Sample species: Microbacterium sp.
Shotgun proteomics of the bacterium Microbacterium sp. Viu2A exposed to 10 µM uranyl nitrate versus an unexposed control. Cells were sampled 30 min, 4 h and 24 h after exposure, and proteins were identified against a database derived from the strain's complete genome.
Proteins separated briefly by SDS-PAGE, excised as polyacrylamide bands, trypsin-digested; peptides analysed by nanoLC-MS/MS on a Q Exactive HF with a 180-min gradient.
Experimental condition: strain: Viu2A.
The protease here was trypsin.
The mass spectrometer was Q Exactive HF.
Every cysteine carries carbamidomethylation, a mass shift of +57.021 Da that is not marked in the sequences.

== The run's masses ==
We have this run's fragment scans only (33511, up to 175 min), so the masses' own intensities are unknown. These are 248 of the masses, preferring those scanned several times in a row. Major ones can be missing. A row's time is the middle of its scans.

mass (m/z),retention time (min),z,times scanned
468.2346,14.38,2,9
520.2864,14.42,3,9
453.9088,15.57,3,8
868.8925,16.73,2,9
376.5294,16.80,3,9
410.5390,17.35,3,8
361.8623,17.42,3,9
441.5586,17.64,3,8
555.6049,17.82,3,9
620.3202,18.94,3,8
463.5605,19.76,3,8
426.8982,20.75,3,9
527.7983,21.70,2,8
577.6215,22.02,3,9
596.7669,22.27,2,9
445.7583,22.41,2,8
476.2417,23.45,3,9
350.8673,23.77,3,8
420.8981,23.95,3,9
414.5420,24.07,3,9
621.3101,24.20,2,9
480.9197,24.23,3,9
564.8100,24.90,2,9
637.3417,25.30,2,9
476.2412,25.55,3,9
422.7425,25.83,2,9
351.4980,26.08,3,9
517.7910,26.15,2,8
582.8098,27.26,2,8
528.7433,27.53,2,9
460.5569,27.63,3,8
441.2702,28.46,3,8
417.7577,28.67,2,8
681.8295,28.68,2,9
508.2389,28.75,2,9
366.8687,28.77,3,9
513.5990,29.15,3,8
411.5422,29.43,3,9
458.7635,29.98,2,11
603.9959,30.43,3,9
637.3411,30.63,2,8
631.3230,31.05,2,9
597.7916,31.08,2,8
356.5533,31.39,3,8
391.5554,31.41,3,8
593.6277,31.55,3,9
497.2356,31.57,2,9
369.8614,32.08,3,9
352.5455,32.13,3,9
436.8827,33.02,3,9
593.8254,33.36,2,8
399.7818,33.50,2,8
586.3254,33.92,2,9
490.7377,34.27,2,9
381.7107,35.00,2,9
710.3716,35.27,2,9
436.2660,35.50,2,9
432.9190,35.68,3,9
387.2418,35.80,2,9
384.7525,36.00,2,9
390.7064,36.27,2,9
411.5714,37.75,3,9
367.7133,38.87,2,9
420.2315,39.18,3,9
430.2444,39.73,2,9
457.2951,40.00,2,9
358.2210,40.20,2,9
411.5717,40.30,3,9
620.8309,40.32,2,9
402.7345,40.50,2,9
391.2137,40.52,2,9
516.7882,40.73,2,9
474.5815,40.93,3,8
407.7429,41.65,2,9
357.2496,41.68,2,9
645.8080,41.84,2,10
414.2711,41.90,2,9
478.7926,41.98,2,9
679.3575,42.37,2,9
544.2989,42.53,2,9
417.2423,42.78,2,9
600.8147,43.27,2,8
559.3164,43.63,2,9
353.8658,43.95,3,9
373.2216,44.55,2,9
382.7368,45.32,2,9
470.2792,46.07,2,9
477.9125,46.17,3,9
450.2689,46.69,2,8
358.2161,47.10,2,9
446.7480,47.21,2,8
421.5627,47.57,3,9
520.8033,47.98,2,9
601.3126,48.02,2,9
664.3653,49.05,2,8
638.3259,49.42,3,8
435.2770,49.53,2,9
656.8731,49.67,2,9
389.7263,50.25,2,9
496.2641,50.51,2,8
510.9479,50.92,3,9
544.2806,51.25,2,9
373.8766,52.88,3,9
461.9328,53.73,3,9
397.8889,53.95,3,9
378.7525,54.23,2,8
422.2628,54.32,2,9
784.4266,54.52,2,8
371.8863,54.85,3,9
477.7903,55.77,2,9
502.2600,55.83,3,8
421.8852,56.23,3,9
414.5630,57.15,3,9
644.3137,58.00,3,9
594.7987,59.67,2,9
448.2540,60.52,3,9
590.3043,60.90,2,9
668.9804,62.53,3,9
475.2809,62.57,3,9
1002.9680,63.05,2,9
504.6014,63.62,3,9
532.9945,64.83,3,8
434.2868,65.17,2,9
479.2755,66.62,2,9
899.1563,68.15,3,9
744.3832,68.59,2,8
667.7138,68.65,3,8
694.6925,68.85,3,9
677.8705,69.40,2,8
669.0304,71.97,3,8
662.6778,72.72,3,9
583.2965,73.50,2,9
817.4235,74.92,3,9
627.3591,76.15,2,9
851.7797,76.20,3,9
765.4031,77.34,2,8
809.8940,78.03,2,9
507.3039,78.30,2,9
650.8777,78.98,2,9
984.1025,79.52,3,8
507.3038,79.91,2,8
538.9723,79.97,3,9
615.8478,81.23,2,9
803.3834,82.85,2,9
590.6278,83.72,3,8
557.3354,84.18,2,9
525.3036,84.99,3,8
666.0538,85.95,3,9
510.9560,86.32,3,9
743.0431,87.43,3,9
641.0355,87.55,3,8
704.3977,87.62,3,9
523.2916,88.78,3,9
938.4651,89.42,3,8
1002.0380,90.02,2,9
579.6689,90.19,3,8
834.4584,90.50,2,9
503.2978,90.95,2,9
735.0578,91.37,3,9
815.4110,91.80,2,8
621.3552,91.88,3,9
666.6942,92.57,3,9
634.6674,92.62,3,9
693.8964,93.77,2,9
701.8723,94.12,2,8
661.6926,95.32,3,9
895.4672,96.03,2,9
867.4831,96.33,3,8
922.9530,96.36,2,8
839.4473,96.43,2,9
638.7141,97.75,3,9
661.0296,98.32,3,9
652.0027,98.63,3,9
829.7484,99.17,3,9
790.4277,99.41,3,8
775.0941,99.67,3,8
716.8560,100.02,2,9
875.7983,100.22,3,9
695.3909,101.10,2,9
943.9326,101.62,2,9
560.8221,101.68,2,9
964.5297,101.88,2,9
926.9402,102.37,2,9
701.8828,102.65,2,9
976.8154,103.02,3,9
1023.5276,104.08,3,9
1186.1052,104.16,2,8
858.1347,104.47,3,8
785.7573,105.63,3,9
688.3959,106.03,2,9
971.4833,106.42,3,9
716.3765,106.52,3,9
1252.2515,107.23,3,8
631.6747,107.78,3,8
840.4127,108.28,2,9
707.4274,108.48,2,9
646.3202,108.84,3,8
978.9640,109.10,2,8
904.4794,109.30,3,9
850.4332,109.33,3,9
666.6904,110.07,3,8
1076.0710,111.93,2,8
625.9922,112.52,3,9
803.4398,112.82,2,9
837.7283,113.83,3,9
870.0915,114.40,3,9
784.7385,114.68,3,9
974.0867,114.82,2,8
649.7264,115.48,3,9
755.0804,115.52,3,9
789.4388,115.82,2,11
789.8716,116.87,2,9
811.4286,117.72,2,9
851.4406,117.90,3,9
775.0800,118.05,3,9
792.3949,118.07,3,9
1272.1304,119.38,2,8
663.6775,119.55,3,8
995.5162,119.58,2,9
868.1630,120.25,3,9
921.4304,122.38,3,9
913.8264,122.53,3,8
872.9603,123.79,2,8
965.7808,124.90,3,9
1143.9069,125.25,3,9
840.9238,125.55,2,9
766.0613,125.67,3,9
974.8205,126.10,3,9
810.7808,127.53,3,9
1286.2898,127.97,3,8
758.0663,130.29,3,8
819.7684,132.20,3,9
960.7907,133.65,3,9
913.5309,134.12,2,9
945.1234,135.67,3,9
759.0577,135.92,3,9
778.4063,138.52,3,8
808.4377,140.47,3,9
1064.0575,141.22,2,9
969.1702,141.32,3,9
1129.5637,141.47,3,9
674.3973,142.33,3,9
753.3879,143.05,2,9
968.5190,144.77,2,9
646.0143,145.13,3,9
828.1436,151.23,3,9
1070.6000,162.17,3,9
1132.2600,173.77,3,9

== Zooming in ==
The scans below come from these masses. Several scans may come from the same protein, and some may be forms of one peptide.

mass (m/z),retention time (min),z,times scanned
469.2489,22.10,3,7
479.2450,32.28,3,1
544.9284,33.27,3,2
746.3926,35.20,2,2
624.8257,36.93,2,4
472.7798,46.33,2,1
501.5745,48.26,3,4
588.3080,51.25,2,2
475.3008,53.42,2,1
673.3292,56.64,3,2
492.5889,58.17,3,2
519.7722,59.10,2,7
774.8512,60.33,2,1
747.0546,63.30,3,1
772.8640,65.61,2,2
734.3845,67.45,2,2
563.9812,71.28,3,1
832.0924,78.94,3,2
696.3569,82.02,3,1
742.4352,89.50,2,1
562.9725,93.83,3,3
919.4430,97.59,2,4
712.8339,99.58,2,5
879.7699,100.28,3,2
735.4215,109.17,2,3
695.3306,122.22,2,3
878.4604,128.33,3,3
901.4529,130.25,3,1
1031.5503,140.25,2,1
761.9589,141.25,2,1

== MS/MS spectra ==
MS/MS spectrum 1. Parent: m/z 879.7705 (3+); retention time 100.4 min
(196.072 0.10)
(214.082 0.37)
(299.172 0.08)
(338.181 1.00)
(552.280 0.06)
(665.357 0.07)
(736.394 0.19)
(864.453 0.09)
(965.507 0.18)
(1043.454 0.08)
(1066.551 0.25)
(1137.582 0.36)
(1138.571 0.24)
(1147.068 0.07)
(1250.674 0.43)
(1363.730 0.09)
Fragment assignments:
| m/z | ion |
|---|---|
| 214.082 | b3-18 |
| 338.181 | y2 |
| 552.280 | y4 |
| 665.357 | y5 |
| 736.394 | y6 |
| 864.453 | y7 |
| 965.507 | y8 |
| 1066.551 | y9 |
| 1137.582 | y10 |
| 1138.571 | y20-17^2 |
| 1147.068 | y20^2 |
| 1250.674 | y11 |
Top hit: GSSLSNSFNENHILATTQAIVDYR (fairly high)

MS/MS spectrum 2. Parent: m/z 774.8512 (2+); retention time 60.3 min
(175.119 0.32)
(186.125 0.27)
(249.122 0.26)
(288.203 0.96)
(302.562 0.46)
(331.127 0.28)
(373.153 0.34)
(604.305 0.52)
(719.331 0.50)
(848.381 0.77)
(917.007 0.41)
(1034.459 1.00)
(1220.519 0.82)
Fragment assignments:
| m/z | ion |
|---|---|
| 175.119 | y1 |
| 288.203 | y2 |
| 331.127 | internal-SQD |
| 373.153 | internal-DAW |
| 604.305 | y6 |
| 719.331 | y7 |
| 848.381 | y8 |
| 1034.459 | y9 |
| 1220.519 | y11 |
Top hit: ISQDAWEDGGSDLR (high)

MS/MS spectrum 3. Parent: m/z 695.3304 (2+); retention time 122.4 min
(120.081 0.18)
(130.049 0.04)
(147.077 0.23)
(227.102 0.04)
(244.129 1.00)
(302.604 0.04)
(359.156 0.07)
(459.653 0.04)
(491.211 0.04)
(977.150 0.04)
Fragment assignments:
| m/z | ion |
|---|---|
| 120.081 | Imm-F |
| 130.049 | y1-17 |
| 147.077 | y1 |
| 227.102 | y2-17 |
| 244.129 | y2 |
| 359.156 | y3 |
| 491.211 | internal-FDLD |
Top hit: AAFDLDDLGLDPQ (fairly high)

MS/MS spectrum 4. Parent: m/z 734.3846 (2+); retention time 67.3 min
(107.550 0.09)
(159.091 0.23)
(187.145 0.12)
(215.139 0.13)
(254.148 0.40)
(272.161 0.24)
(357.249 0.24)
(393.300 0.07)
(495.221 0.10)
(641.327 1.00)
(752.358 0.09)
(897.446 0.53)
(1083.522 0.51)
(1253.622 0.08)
Fragment assignments:
| m/z | ion |
|---|---|
| 159.091 | Imm-W |
| 187.145 | a2 |
| 215.139 | b2 |
| 254.148 | b3-18 |
| 272.161 | b3 |
| 495.221 | internal-PGPAGD |
| 641.327 | y7 |
| 752.358 | y8-17 |
| 897.446 | y10 |
| 1083.522 | y11 |
| 1253.622 | y13 |
Top hit: ITGLWGAQPGPAGDK (fairly high)

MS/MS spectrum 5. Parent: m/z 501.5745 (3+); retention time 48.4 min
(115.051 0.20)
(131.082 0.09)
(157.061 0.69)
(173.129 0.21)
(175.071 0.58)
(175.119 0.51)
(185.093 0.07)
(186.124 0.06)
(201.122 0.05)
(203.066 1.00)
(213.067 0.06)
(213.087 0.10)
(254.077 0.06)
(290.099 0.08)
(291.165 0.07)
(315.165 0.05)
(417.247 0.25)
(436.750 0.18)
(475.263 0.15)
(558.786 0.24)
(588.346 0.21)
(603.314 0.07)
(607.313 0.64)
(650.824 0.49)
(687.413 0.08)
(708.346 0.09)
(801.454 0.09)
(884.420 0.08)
Fragment assignments:
| m/z | ion |
|---|---|
| 175.071 | a2 |
| 175.119 | y1 |
| 185.093 | internal-SP |
| 203.066 | b2 |
| 213.087 | internal-PD |
| 290.099 | b3 |
| 417.247 | y3 |
| 436.750 | y7^2 |
| 558.786 | y9^2 |
| 603.314 | y5 |
| 607.313 | y10^2 |
| 650.824 | y11^2 |
| 708.346 | y12^2 |
Top hit: SDSPDEIRADIER (high)

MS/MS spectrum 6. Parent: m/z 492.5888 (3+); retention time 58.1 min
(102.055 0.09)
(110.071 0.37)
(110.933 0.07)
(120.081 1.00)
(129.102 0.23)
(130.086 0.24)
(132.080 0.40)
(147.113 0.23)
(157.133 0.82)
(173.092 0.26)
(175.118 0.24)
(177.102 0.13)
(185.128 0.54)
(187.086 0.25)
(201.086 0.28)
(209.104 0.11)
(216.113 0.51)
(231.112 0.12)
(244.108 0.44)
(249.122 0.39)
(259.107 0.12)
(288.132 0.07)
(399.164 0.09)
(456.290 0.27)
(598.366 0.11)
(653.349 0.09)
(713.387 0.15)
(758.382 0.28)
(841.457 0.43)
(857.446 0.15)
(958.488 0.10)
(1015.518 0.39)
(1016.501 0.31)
Fragment assignments:
| m/z | ion |
|---|---|
| 102.055 | Imm-E |
| 120.081 | Imm-F |
| 129.102 | y1-18 |
| 130.086 | y1-17 |
| 147.113 | y1 |
| 157.133 | a2 |
| 173.092 | internal-AE-28 |
| 185.128 | b2 |
| 201.086 | internal-AE |
| 758.382 | y5 |
| 857.446 | y6 |
| 958.488 | y7 |
| 1015.518 | y8 |
Top hit: LAEFGTVYRYEK (high)

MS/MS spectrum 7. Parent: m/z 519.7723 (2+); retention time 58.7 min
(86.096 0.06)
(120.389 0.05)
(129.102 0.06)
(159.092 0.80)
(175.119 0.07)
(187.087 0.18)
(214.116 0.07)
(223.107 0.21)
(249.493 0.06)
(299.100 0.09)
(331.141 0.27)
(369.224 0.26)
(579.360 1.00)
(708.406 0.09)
Fragment assignments:
| m/z | ion |
|---|---|
| 86.096 | Imm-L/I |
| 159.092 | Imm-W |
| 175.119 | y1 |
| 331.141 | b3 |
| 369.224 | y3 |
| 579.360 | y5 |
| 708.406 | y6 |
Top hit: SGWEPLPPR (high)

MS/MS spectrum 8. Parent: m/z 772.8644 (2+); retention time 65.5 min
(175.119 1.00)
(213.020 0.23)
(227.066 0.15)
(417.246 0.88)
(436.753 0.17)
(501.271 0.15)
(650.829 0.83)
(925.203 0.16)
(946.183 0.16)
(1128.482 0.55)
Against scan 5, this peptide measures about 42.01 Da heavier. Recurring here: that scan's y1, y3, y7^2 and y11^2.
Fragment assignments:
| m/z | ion |
|---|---|
| 175.119 | y1 |
| 227.066 | b2-18 |
| 417.246 | y3 |
| 436.753 | y7^2 |
| 501.271 | y8^2 |
| 650.829 | y11^2 |
| 1128.482 | b10 |
Top hit: (+42.01)-SDSPDEIRADIER (fairly high)

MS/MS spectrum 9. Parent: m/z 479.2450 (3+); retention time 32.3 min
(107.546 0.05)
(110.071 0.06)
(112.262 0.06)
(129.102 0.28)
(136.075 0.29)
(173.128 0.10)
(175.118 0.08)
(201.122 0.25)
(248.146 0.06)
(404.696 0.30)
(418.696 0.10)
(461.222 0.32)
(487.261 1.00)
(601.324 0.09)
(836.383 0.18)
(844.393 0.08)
Fragment assignments:
| m/z | ion |
|---|---|
| 110.071 | Imm-H |
| 175.118 | y1 |
| 201.122 | a2 |
| 418.696 | b7^2 |
| 487.261 | y4 |
| 836.383 | b7 |
Top hit: DLCRGPHLPNTR (fairly high)

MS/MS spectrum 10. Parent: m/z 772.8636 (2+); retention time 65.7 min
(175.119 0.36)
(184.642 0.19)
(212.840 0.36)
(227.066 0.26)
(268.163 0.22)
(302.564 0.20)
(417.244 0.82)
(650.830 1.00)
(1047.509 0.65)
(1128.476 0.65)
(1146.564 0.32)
Same precursor as scan 8 and at about the same time. Recurring here: that scan's b10, y1, y3 and y11^2.
Fragment assignments:
| m/z | ion |
|---|---|
| 175.119 | y1 |
| 227.066 | b2-18 |
| 417.244 | y3 |
| 650.830 | y11^2 |
| 1128.476 | b10 |
Top hit: (+42.01)-SDSPDEIRADIER (fairly high)

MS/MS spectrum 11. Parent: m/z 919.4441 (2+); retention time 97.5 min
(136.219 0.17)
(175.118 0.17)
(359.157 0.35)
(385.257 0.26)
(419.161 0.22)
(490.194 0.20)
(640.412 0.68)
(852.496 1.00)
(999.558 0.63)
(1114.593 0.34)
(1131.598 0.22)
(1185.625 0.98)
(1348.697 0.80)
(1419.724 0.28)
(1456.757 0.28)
Fragment assignments:
| m/z | ion |
|---|---|
| 175.118 | y1 |
| 359.157 | internal-TDAA |
| 385.257 | y3 |
| 419.161 | b4 |
| 490.194 | b5 |
| 640.412 | y6 |
| 852.496 | y8 |
| 999.558 | y9 |
| 1114.593 | y10 |
| 1185.625 | y11 |
| 1348.697 | y12 |
| 1419.724 | y13 |
Top hit: MTDAAYADFPDGVVPLR (high)

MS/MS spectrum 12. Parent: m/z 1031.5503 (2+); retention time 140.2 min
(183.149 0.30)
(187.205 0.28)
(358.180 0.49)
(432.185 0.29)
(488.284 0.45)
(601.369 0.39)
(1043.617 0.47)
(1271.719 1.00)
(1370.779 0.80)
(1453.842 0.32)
Fragment assignments:
| m/z | ion |
|---|---|
| 358.180 | internal-PIM(+15.99) |
| 432.185 | b4 |
| 488.284 | y6 |
| 601.369 | y7 |
| 1043.617 | y11 |
| 1271.719 | y13 |
| 1370.779 | y14 |
Top hit: GYNPIM(+15.99)VDLSELLLGGGGIK (fairly high)

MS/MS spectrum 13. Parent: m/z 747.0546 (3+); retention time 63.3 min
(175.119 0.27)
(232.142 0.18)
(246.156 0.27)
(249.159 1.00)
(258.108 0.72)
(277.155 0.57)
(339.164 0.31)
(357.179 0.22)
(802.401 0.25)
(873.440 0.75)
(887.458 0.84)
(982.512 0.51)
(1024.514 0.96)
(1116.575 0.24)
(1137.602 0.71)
Fragment assignments:
| m/z | ion |
|---|---|
| 175.119 | y1 |
| 246.156 | y2 |
| 249.159 | a2 |
| 277.155 | b2 |
| 339.164 | internal-EVQ-18 |
| 357.179 | internal-EVQ |
| 802.401 | y7 |
| 873.440 | y8 |
| 1024.514 | b19-17^2 |
| 1116.575 | b10 |
Top hit: LYAESLRGPEHLAEVQAEAR (fairly high)

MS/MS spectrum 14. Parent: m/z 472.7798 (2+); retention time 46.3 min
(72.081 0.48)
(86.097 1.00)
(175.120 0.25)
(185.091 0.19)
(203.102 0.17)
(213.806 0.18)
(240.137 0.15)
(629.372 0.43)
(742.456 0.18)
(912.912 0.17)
Fragment assignments:
| m/z | ion |
|---|---|
| 86.097 | Imm-L/I |
| 175.120 | y1 |
| 185.091 | b2-18 |
| 203.102 | b2 |
| 629.372 | y6 |
| 742.456 | y7 |
Top hit: TTLAQAIAR (fairly high)

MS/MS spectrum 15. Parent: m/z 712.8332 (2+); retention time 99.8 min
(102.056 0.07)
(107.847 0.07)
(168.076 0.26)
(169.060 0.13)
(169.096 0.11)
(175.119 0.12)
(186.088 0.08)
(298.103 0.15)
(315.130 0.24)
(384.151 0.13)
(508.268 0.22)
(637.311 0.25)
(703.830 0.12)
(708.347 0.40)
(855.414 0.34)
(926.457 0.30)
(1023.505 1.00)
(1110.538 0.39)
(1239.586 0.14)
Fragment assignments:
| m/z | ion |
|---|---|
| 102.056 | Imm-E |
| 168.076 | b2-18 |
| 169.060 | b2-17 |
| 169.096 | internal-PA |
| 175.119 | y1 |
| 186.088 | b2 |
| 298.103 | b3-17 |
| 315.130 | b3 |
| 384.151 | b4-18 |
| 508.268 | y3 |
| 637.311 | y4 |
| 703.830 | prec-18^2 |
| 708.347 | y5 |
| 855.414 | y6 |
| 926.457 | y7 |
| 1023.505 | y8 |
| 1110.538 | y9 |
| 1239.586 | y10 |
Top hit: QGESPAFAEWFR (high)

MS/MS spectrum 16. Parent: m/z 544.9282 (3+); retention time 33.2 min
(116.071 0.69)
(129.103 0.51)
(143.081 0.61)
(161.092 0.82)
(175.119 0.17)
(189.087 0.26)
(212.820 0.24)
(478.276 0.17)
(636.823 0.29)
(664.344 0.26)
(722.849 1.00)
Fragment assignments:
| m/z | ion |
|---|---|
| 161.092 | a2 |
| 175.119 | y1 |
| 189.087 | b2 |
| 478.276 | y4 |
| 636.823 | y11^2 |
| 664.344 | y6 |
| 722.849 | y13^2 |
Top hit: STGDSHREVGEVFGR (fairly high)

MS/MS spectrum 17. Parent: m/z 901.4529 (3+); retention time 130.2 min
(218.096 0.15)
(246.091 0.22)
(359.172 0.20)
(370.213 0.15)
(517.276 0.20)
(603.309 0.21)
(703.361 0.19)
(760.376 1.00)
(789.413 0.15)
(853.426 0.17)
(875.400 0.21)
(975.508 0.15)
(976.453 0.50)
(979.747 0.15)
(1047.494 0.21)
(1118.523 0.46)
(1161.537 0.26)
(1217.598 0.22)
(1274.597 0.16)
Fragment assignments:
| m/z | ion |
|---|---|
| 370.213 | b4 |
| 517.276 | b5 |
| 603.309 | y5 |
| 975.508 | y9 |
Top hit: AVQAFIPIDSDAELADATSALGEELR (low)
Another precursor seems to contribute: NMITGAAQMDGAILVVAATDGPMAQTR, 3+, precursor 901.78. Ions: b2 246.091, b3 359.172, y6 703.361, y7 760.376, y8 875.400, y9 976.453, y10 1047.494, y11 1118.523, y12 1217.598

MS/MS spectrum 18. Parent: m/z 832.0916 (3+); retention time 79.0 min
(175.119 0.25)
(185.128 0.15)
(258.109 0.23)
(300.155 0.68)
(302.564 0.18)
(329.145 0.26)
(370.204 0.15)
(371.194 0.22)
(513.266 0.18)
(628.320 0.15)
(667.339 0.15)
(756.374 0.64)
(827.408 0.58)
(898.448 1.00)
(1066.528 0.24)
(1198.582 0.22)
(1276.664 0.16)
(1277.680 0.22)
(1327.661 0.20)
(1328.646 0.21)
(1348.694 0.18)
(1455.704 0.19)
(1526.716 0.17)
Fragment assignments:
| m/z | ion |
|---|---|
| 175.119 | y1 |
| 185.128 | b2 |
| 258.109 | internal-ADA |
| 300.155 | b3 |
| 329.145 | internal-ADAA |
| 371.194 | b4 |
| 513.266 | b6 |
| 628.320 | y6 |
| 667.339 | b8-18 |
| 756.374 | y8 |
| 827.408 | y9 |
| 898.448 | y10 |
| 1198.582 | y13 |
| 1327.661 | y14 |
| 1455.704 | y16 |
| 1526.716 | y17 |
Top hit: LADAAAATIGLAGAESNVAAGAASTGHR (fairly high)

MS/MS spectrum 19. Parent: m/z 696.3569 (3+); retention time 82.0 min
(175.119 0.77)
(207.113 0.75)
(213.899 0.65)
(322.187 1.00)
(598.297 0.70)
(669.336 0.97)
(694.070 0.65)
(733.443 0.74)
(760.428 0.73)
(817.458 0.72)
Fragment assignments:
| m/z | ion |
|---|---|
| 175.119 | y1 |
| 322.187 | b3 |
| 598.297 | y4 |
| 669.336 | y5 |
Top hit: ALHAQIVAGQAEQTAEFFR (fairly high)

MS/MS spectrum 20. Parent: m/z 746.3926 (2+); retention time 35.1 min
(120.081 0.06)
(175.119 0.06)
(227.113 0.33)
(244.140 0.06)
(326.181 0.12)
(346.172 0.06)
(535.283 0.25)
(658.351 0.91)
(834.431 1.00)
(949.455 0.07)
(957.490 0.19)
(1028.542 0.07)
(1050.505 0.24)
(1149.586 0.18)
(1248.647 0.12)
Fragment assignments:
| m/z | ion |
|---|---|
| 175.119 | y1 |
| 227.113 | b2-17 |
| 244.140 | b2 |
| 326.181 | b3-17 |
| 346.172 | y3-17 |
| 535.283 | y5 |
| 658.351 | b6 |
| 834.431 | y8 |
| 949.455 | y9 |
| 957.490 | b9 |
| 1028.542 | b10 |
| 1050.505 | y10 |
| 1149.586 | y11 |
| 1248.647 | y12 |
Top hit: SRVVTDGIEATTSR (high)

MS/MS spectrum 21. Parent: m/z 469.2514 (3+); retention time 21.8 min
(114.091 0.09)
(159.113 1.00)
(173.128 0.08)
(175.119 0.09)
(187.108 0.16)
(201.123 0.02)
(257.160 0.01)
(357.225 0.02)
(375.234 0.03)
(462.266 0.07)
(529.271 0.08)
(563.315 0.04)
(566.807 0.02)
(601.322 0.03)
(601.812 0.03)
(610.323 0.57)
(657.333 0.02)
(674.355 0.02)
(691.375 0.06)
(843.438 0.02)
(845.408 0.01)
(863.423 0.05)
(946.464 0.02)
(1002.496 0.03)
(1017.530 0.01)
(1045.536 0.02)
Fragment assignments:
| m/z | ion |
|---|---|
| 159.113 | a2 |
| 173.128 | internal-SI-28 |
| 175.119 | y1 |
| 187.108 | b2 |
| 201.123 | internal-SI |
| 257.160 | y2-17 |
| 357.225 | y3-18 |
| 375.234 | y3 |
| 462.266 | y4 |
| 563.315 | y5 |
| 566.807 | y10^2 |
| 601.322 | y11-18^2 |
| 601.812 | y11-17^2 |
| 610.323 | y11^2 |
| 691.375 | y6 |
| 843.438 | b8 |
| 845.408 | y8-18 |
| 863.423 | y8 |
| 1002.496 | y9-17 |
Top hit: SVSIRGDQTSTVR (high)

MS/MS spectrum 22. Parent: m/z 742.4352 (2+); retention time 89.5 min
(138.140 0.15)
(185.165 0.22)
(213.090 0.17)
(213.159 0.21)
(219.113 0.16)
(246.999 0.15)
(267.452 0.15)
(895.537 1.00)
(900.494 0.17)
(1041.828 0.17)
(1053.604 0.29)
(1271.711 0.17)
Fragment assignments:
| m/z | ion |
|---|---|
| 185.165 | a2 |
| 213.159 | b2 |
| 219.113 | internal-FA |
| 895.537 | y9 |
| 1053.604 | y11 |
| 1271.711 | y13 |
Top hit: LVFAGTPAAAVPTLR (low)

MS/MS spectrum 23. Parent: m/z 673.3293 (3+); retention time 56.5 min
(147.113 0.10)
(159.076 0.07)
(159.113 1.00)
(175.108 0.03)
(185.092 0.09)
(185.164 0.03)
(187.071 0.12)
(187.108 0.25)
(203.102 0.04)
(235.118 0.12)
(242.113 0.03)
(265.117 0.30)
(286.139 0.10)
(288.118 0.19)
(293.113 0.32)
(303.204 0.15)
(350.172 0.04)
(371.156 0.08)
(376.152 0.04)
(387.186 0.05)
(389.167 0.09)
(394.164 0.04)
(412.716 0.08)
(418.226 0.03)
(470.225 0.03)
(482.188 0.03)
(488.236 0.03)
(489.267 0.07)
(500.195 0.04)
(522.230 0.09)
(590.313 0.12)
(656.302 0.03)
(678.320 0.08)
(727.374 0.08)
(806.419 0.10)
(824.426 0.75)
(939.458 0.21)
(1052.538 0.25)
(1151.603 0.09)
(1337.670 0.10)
Fragment assignments:
| m/z | ion |
|---|---|
| 147.113 | y1 |
| 159.076 | internal-TG |
| 159.113 | a2 |
| 175.108 | internal-TT-28 |
| 185.092 | internal-TT-18 |
| 187.071 | internal-GE |
| 187.108 | b2 |
| 203.102 | internal-TT |
| 235.118 | internal-PH |
| 265.117 | internal-YE-28 |
| 286.139 | internal-GEV |
| 288.118 | internal-TGE |
| 293.113 | internal-YE |
| 303.204 | y3 |
| 350.172 | b3 |
| 376.152 | internal-YET-18 |
| 387.186 | internal-TGEV |
| 389.167 | internal-ETTG |
| 394.164 | internal-YET |
| 412.716 | y8^2 |
| 418.226 | y4 |
| 470.225 | y9^2 |
| 489.267 | y5 |
| 522.230 | internal-PHTAD |
| 590.313 | y6 |
| 727.374 | y7 |
| 806.419 | y8-18 |
| 824.426 | y8 |
| 939.458 | y9 |
| 1052.538 | y10 |
| 1151.603 | y11 |
| 1337.670 | y13 |
Top hit: SVYETTGEVIDPHTADGVK (high)

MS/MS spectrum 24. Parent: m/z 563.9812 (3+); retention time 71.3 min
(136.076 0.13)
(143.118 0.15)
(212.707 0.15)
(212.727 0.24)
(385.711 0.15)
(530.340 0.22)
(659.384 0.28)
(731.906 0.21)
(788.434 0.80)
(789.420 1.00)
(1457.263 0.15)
Fragment assignments:
| m/z | ion |
|---|---|
| 136.076 | Imm-Y |
| 385.711 | y6-18^2 |
| 530.340 | y4 |
| 659.384 | y5 |
| 731.906 | y11^2 |
| 788.434 | y6 |
| 789.420 | b7 |
Top hit: GGIIRYEIEENLRK (fairly high)

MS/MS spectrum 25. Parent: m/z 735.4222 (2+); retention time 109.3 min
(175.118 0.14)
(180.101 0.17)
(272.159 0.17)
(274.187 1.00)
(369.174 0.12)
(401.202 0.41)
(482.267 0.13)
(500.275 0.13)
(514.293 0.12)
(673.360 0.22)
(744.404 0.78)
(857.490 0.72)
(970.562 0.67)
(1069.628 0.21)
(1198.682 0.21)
Fragment assignments:
| m/z | ion |
|---|---|
| 175.118 | y1 |
| 272.159 | b3 |
| 274.187 | y2 |
| 401.202 | b4 |
| 482.267 | b5-18 |
| 500.275 | b5 |
| 673.360 | y6 |
| 744.404 | y7 |
| 857.490 | y8 |
| 970.562 | y9 |
| 1069.628 | y10 |
| 1198.682 | y11 |
Top hit: SAIEVLLANGIDVR (high)

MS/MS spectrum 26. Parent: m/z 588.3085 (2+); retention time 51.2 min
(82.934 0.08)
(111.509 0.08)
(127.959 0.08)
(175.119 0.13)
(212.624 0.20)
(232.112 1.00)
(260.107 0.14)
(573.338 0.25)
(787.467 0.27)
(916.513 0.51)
Fragment assignments:
| m/z | ion |
|---|---|
| 175.119 | y1 |
| 232.112 | a2 |
| 260.107 | b2 |
| 573.338 | y5 |
| 787.467 | y7 |
| 916.513 | y8 |
Top hit: CVETITPLSR (fairly high)

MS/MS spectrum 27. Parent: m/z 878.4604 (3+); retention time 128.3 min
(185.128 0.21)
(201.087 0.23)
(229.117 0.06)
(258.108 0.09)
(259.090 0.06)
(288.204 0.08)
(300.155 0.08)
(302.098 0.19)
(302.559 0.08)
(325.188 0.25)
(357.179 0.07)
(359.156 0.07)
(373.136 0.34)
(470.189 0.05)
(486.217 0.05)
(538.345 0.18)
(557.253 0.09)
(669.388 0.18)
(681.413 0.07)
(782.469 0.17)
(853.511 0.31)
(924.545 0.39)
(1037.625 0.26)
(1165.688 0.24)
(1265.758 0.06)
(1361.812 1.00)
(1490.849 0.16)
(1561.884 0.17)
Fragment assignments:
| m/z | ion |
|---|---|
| 185.128 | b2 |
| 201.087 | internal-EA |
| 229.117 | internal-LD |
| 258.108 | internal-GEA |
| 288.204 | y2 |
| 300.155 | b3 |
| 302.098 | internal-DGE |
| 325.188 | internal-PVQ |
| 357.179 | b4 |
| 359.156 | internal-ESAA |
| 373.136 | internal-DGEA |
| 486.217 | b5 |
| 538.345 | y4 |
| 557.253 | b6 |
| 669.388 | y5 |
| 681.413 | y12^2 |
| 782.469 | y6 |
| 853.511 | y7 |
| 924.545 | y8 |
| 1037.625 | y9 |
| 1165.688 | y10 |
| 1361.812 | y12 |
| 1490.849 | y13 |
| 1561.884 | y14 |
Top hit: ALDGEAVEESAAEPVQLAALMHLLR (high)

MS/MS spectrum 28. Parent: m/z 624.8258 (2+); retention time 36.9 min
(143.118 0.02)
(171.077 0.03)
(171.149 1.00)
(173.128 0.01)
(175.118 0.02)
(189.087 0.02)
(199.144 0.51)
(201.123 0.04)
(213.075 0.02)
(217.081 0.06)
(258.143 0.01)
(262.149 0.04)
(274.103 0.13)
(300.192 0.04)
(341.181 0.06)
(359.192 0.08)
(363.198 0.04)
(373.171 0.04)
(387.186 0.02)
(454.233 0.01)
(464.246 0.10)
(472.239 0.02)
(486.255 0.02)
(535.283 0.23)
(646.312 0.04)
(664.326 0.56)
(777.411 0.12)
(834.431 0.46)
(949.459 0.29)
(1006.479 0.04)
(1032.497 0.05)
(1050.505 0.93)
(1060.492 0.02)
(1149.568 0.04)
Compared with scan 20, this peptide measures about 243.13 Da lighter. Shared peaks include that scan's y1, y5, y8, y9, y10 and y11.
Fragment assignments:
| m/z | ion |
|---|---|
| 171.077 | internal-TS-18 |
| 171.149 | a2 |
| 173.128 | internal-VT-28 |
| 175.118 | y1 |
| 189.087 | internal-TS |
| 199.144 | b2 |
| 201.123 | internal-VT |
| 217.081 | internal-TD |
| 262.149 | y2 |
| 274.103 | internal-TDG |
| 300.192 | b3 |
| 363.198 | y3 |
| 373.171 | internal-VTDG |
| 387.186 | internal-TDGI |
| 454.233 | b5-18 |
| 464.246 | y4 |
| 472.239 | b5 |
| 535.283 | y5 |
| 646.312 | y6-18 |
| 664.326 | y6 |
| 777.411 | y7 |
| 834.431 | y8 |
| 949.459 | y9 |
| 1032.497 | y10-18 |
| 1050.505 | y10 |
| 1149.568 | y11 |
Top hit: VVTDGIEATTSR (high)

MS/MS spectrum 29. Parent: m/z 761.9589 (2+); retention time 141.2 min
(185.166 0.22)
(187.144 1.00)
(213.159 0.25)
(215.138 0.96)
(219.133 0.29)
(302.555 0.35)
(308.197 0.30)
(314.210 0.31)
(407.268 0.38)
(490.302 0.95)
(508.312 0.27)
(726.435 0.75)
Fragment assignments:
| m/z | ion |
|---|---|
| 185.166 | a2 |
| 213.159 | b2 |
| 219.133 | y2 |
| 308.197 | internal-LPP |
| 314.210 | b3 |
| 407.268 | internal-PPLV |
| 508.312 | internal-PPLVT |
| 726.435 | y7 |
Top hit: VLTIAADLPPLVTLS (fairly high)

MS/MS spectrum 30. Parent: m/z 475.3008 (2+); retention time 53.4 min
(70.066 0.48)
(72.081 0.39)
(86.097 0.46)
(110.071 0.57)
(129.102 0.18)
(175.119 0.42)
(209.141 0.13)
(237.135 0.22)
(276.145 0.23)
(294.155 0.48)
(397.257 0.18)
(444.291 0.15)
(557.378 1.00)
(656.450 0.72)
Fragment assignments:
| m/z | ion |
|---|---|
| 72.081 | Imm-V |
| 86.097 | Imm-L/I |
| 110.071 | Imm-H |
| 129.102 | a2 |
| 175.119 | y1 |
| 209.141 | internal-VH-28 |
| 237.135 | internal-VH |
| 276.145 | b3-18 |
| 294.155 | b3 |
| 397.257 | y7^2 |
| 444.291 | y4 |
| 557.378 | y5 |
| 656.450 | y6 |
Top hit: GVHVLGLVR (high)

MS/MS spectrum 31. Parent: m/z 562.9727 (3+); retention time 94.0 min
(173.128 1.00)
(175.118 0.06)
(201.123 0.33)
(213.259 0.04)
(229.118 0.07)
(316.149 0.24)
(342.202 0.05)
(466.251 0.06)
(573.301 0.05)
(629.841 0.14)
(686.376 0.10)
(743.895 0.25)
Fragment assignments:
| m/z | ion |
|---|---|
| 173.128 | a2 |
| 175.118 | y1 |
| 201.123 | b2 |
| 229.118 | internal-LD |
| 316.149 | b3 |
| 342.202 | internal-LDL |
| 466.251 | y8^2 |
| 573.301 | y10^2 |
| 629.841 | y11^2 |
| 686.376 | y12^2 |
| 743.895 | y13^2 |
Top hit: SLDLLVDEAELASRR (fairly high)

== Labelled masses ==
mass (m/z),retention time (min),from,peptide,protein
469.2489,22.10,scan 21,SVSIRGDQTSTVR,DEAD/DEAH box helicase (A0A4Y4B7R8)
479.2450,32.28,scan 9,DLCRGPHLPNTR,thrS
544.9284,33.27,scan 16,STGDSHREVGEVFGR,Amidinotransferase (A0A4Y4BAQ2)
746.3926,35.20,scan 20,SRVVTDGIEATTSR,ilvD
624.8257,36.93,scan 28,VVTDGIEATTSR,ilvD
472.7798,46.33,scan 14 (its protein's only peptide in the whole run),TTLAQAIAR,AAA family ATPase (A0A2T7WE01) (rests on one peptide)
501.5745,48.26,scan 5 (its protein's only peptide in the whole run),SDSPDEIRADIER,DUF3618 domain-containing protein (A0A4Y4BD85) (rests on one peptide)
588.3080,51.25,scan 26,CVETITPLSR,NUDIX hydrolase (A0A4Y4B4L8)
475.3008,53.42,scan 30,GVHVLGLVR,Oxidoreductase/dehydrogenase (A0A4Y4B402)
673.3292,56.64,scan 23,SVYETTGEVIDPHTADGVK,thrC
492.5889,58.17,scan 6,LAEFGTVYRYEK,thrS
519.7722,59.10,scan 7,SGWEPLPPR,ilvD
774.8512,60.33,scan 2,ISQDAWEDGGSDLR,NUDIX hydrolase (A0A4Y4B4L8)
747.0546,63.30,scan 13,LYAESLRGPEHLAEVQAEAR,pgm
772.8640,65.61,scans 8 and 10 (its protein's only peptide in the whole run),(+42.01)-SDSPDEIRADIER,DUF3618 domain-containing protein (A0A4Y4BD85) (rests on one peptide)
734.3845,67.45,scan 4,ITGLWGAQPGPAGDK,Iron siderophore-binding protein (A0A4Y4B727)
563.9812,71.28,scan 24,GGIIRYEIEENLRK,thrS
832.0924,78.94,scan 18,LADAAAATIGLAGAESNVAAGAASTGHR,Sugar kinase (A0AAJ5SFG2)
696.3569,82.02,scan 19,ALHAQIVAGQAEQTAEFFR,3-hydroxyisobutyryl-CoA hydrolase (A0A4Y4B730)
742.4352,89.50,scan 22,LVFAGTPAAAVPTLR (uncertain),"fmt, if the peptide is right"
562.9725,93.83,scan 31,SLDLLVDEAELASRR,ilvD
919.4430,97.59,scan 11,MTDAAYADFPDGVVPLR,thrC
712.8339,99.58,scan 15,QGESPAFAEWFR,Amidinotransferase (A0A4Y4BAQ2)
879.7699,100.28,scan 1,GSSLSNSFNENHILATTQAIVDYR,pgm
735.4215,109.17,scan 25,SAIEVLLANGIDVR,pgm
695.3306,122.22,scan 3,AAFDLDDLGLDPQ,pyrE
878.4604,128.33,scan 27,ALDGEAVEESAAEPVQLAALMHLLR,DEAD/DEAH box helicase (A0A4Y4B7R8)
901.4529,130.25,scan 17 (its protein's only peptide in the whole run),AVQAFIPIDSDAELADATSALGEELR (uncertain),"MMPL family transporter (A0AAD3X3F4), if the peptide is right (rests on one peptide)"
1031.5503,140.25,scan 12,GYNPIM(+15.99)VDLSELLLGGGGIK,Amidinotransferase (A0A4Y4BAQ2)
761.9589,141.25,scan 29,VLTIAADLPPLVTLS,Sugar kinase (A0AAJ5SFG2)

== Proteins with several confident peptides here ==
- Scans 1, 13 and 25: 3 peptides of Phosphoglucomutase (Alpha-D-glucose-1,6-bisphosphate-dependent) (pgm, A0ACD4B4C6, Microbacterium maritypicum). These scans cover residues 47-70, 95-108 and 519-538 of its 547 residues.
- Scans 2 and 26: 2 peptides of NUDIX hydrolase (F6W70_03810, A0A4Y4B4L8, Microbacterium maritypicum). These scans cover residues 219-228 and 240-253 of its 329 residues.
- Scans 6, 9 and 24: 3 peptides of Threonine--tRNA ligase (thrS, A0AAD3X8C7, Microbacterium maritypicum). These scans cover residues 179-190, 271-284 and 369-380 of its 662 residues.
- Scans 7, 20, 28 and 31: 4 peptides of Dihydroxy-acid dehydratase (ilvD, A0AAD3X7C0, Microbacterium maritypicum). These scans cover residues 18-31 and 526-549 of its 572 residues.
- Scans 11 and 23: 2 peptides of Threonine synthase (thrC, A0A4Y4B651, Microbacterium maritypicum). These scans cover residues 74-90 and 378-396 of its 467 residues.
- Scans 12, 15 and 16: 3 peptides of Amidinotransferase (F6W70_01740, A0A4Y4BAQ2, Microbacterium maritypicum). These scans cover residues 105-116, 150-164 and 263-282 of its 292 residues.
- Scans 18 and 29: 2 peptides of Sugar kinase (PWF71_12175, A0AAJ5SFG2, Microbacterium maritypicum). These scans cover residues 29-56 and 291-305 of its 305 residues.
- Scans 21 and 27: 2 peptides of DEAD/DEAH box helicase (F6W70_06750, A0A4Y4B7R8, Microbacterium maritypicum). These scans cover residues 580-592 and 684-708 of its 714 residues.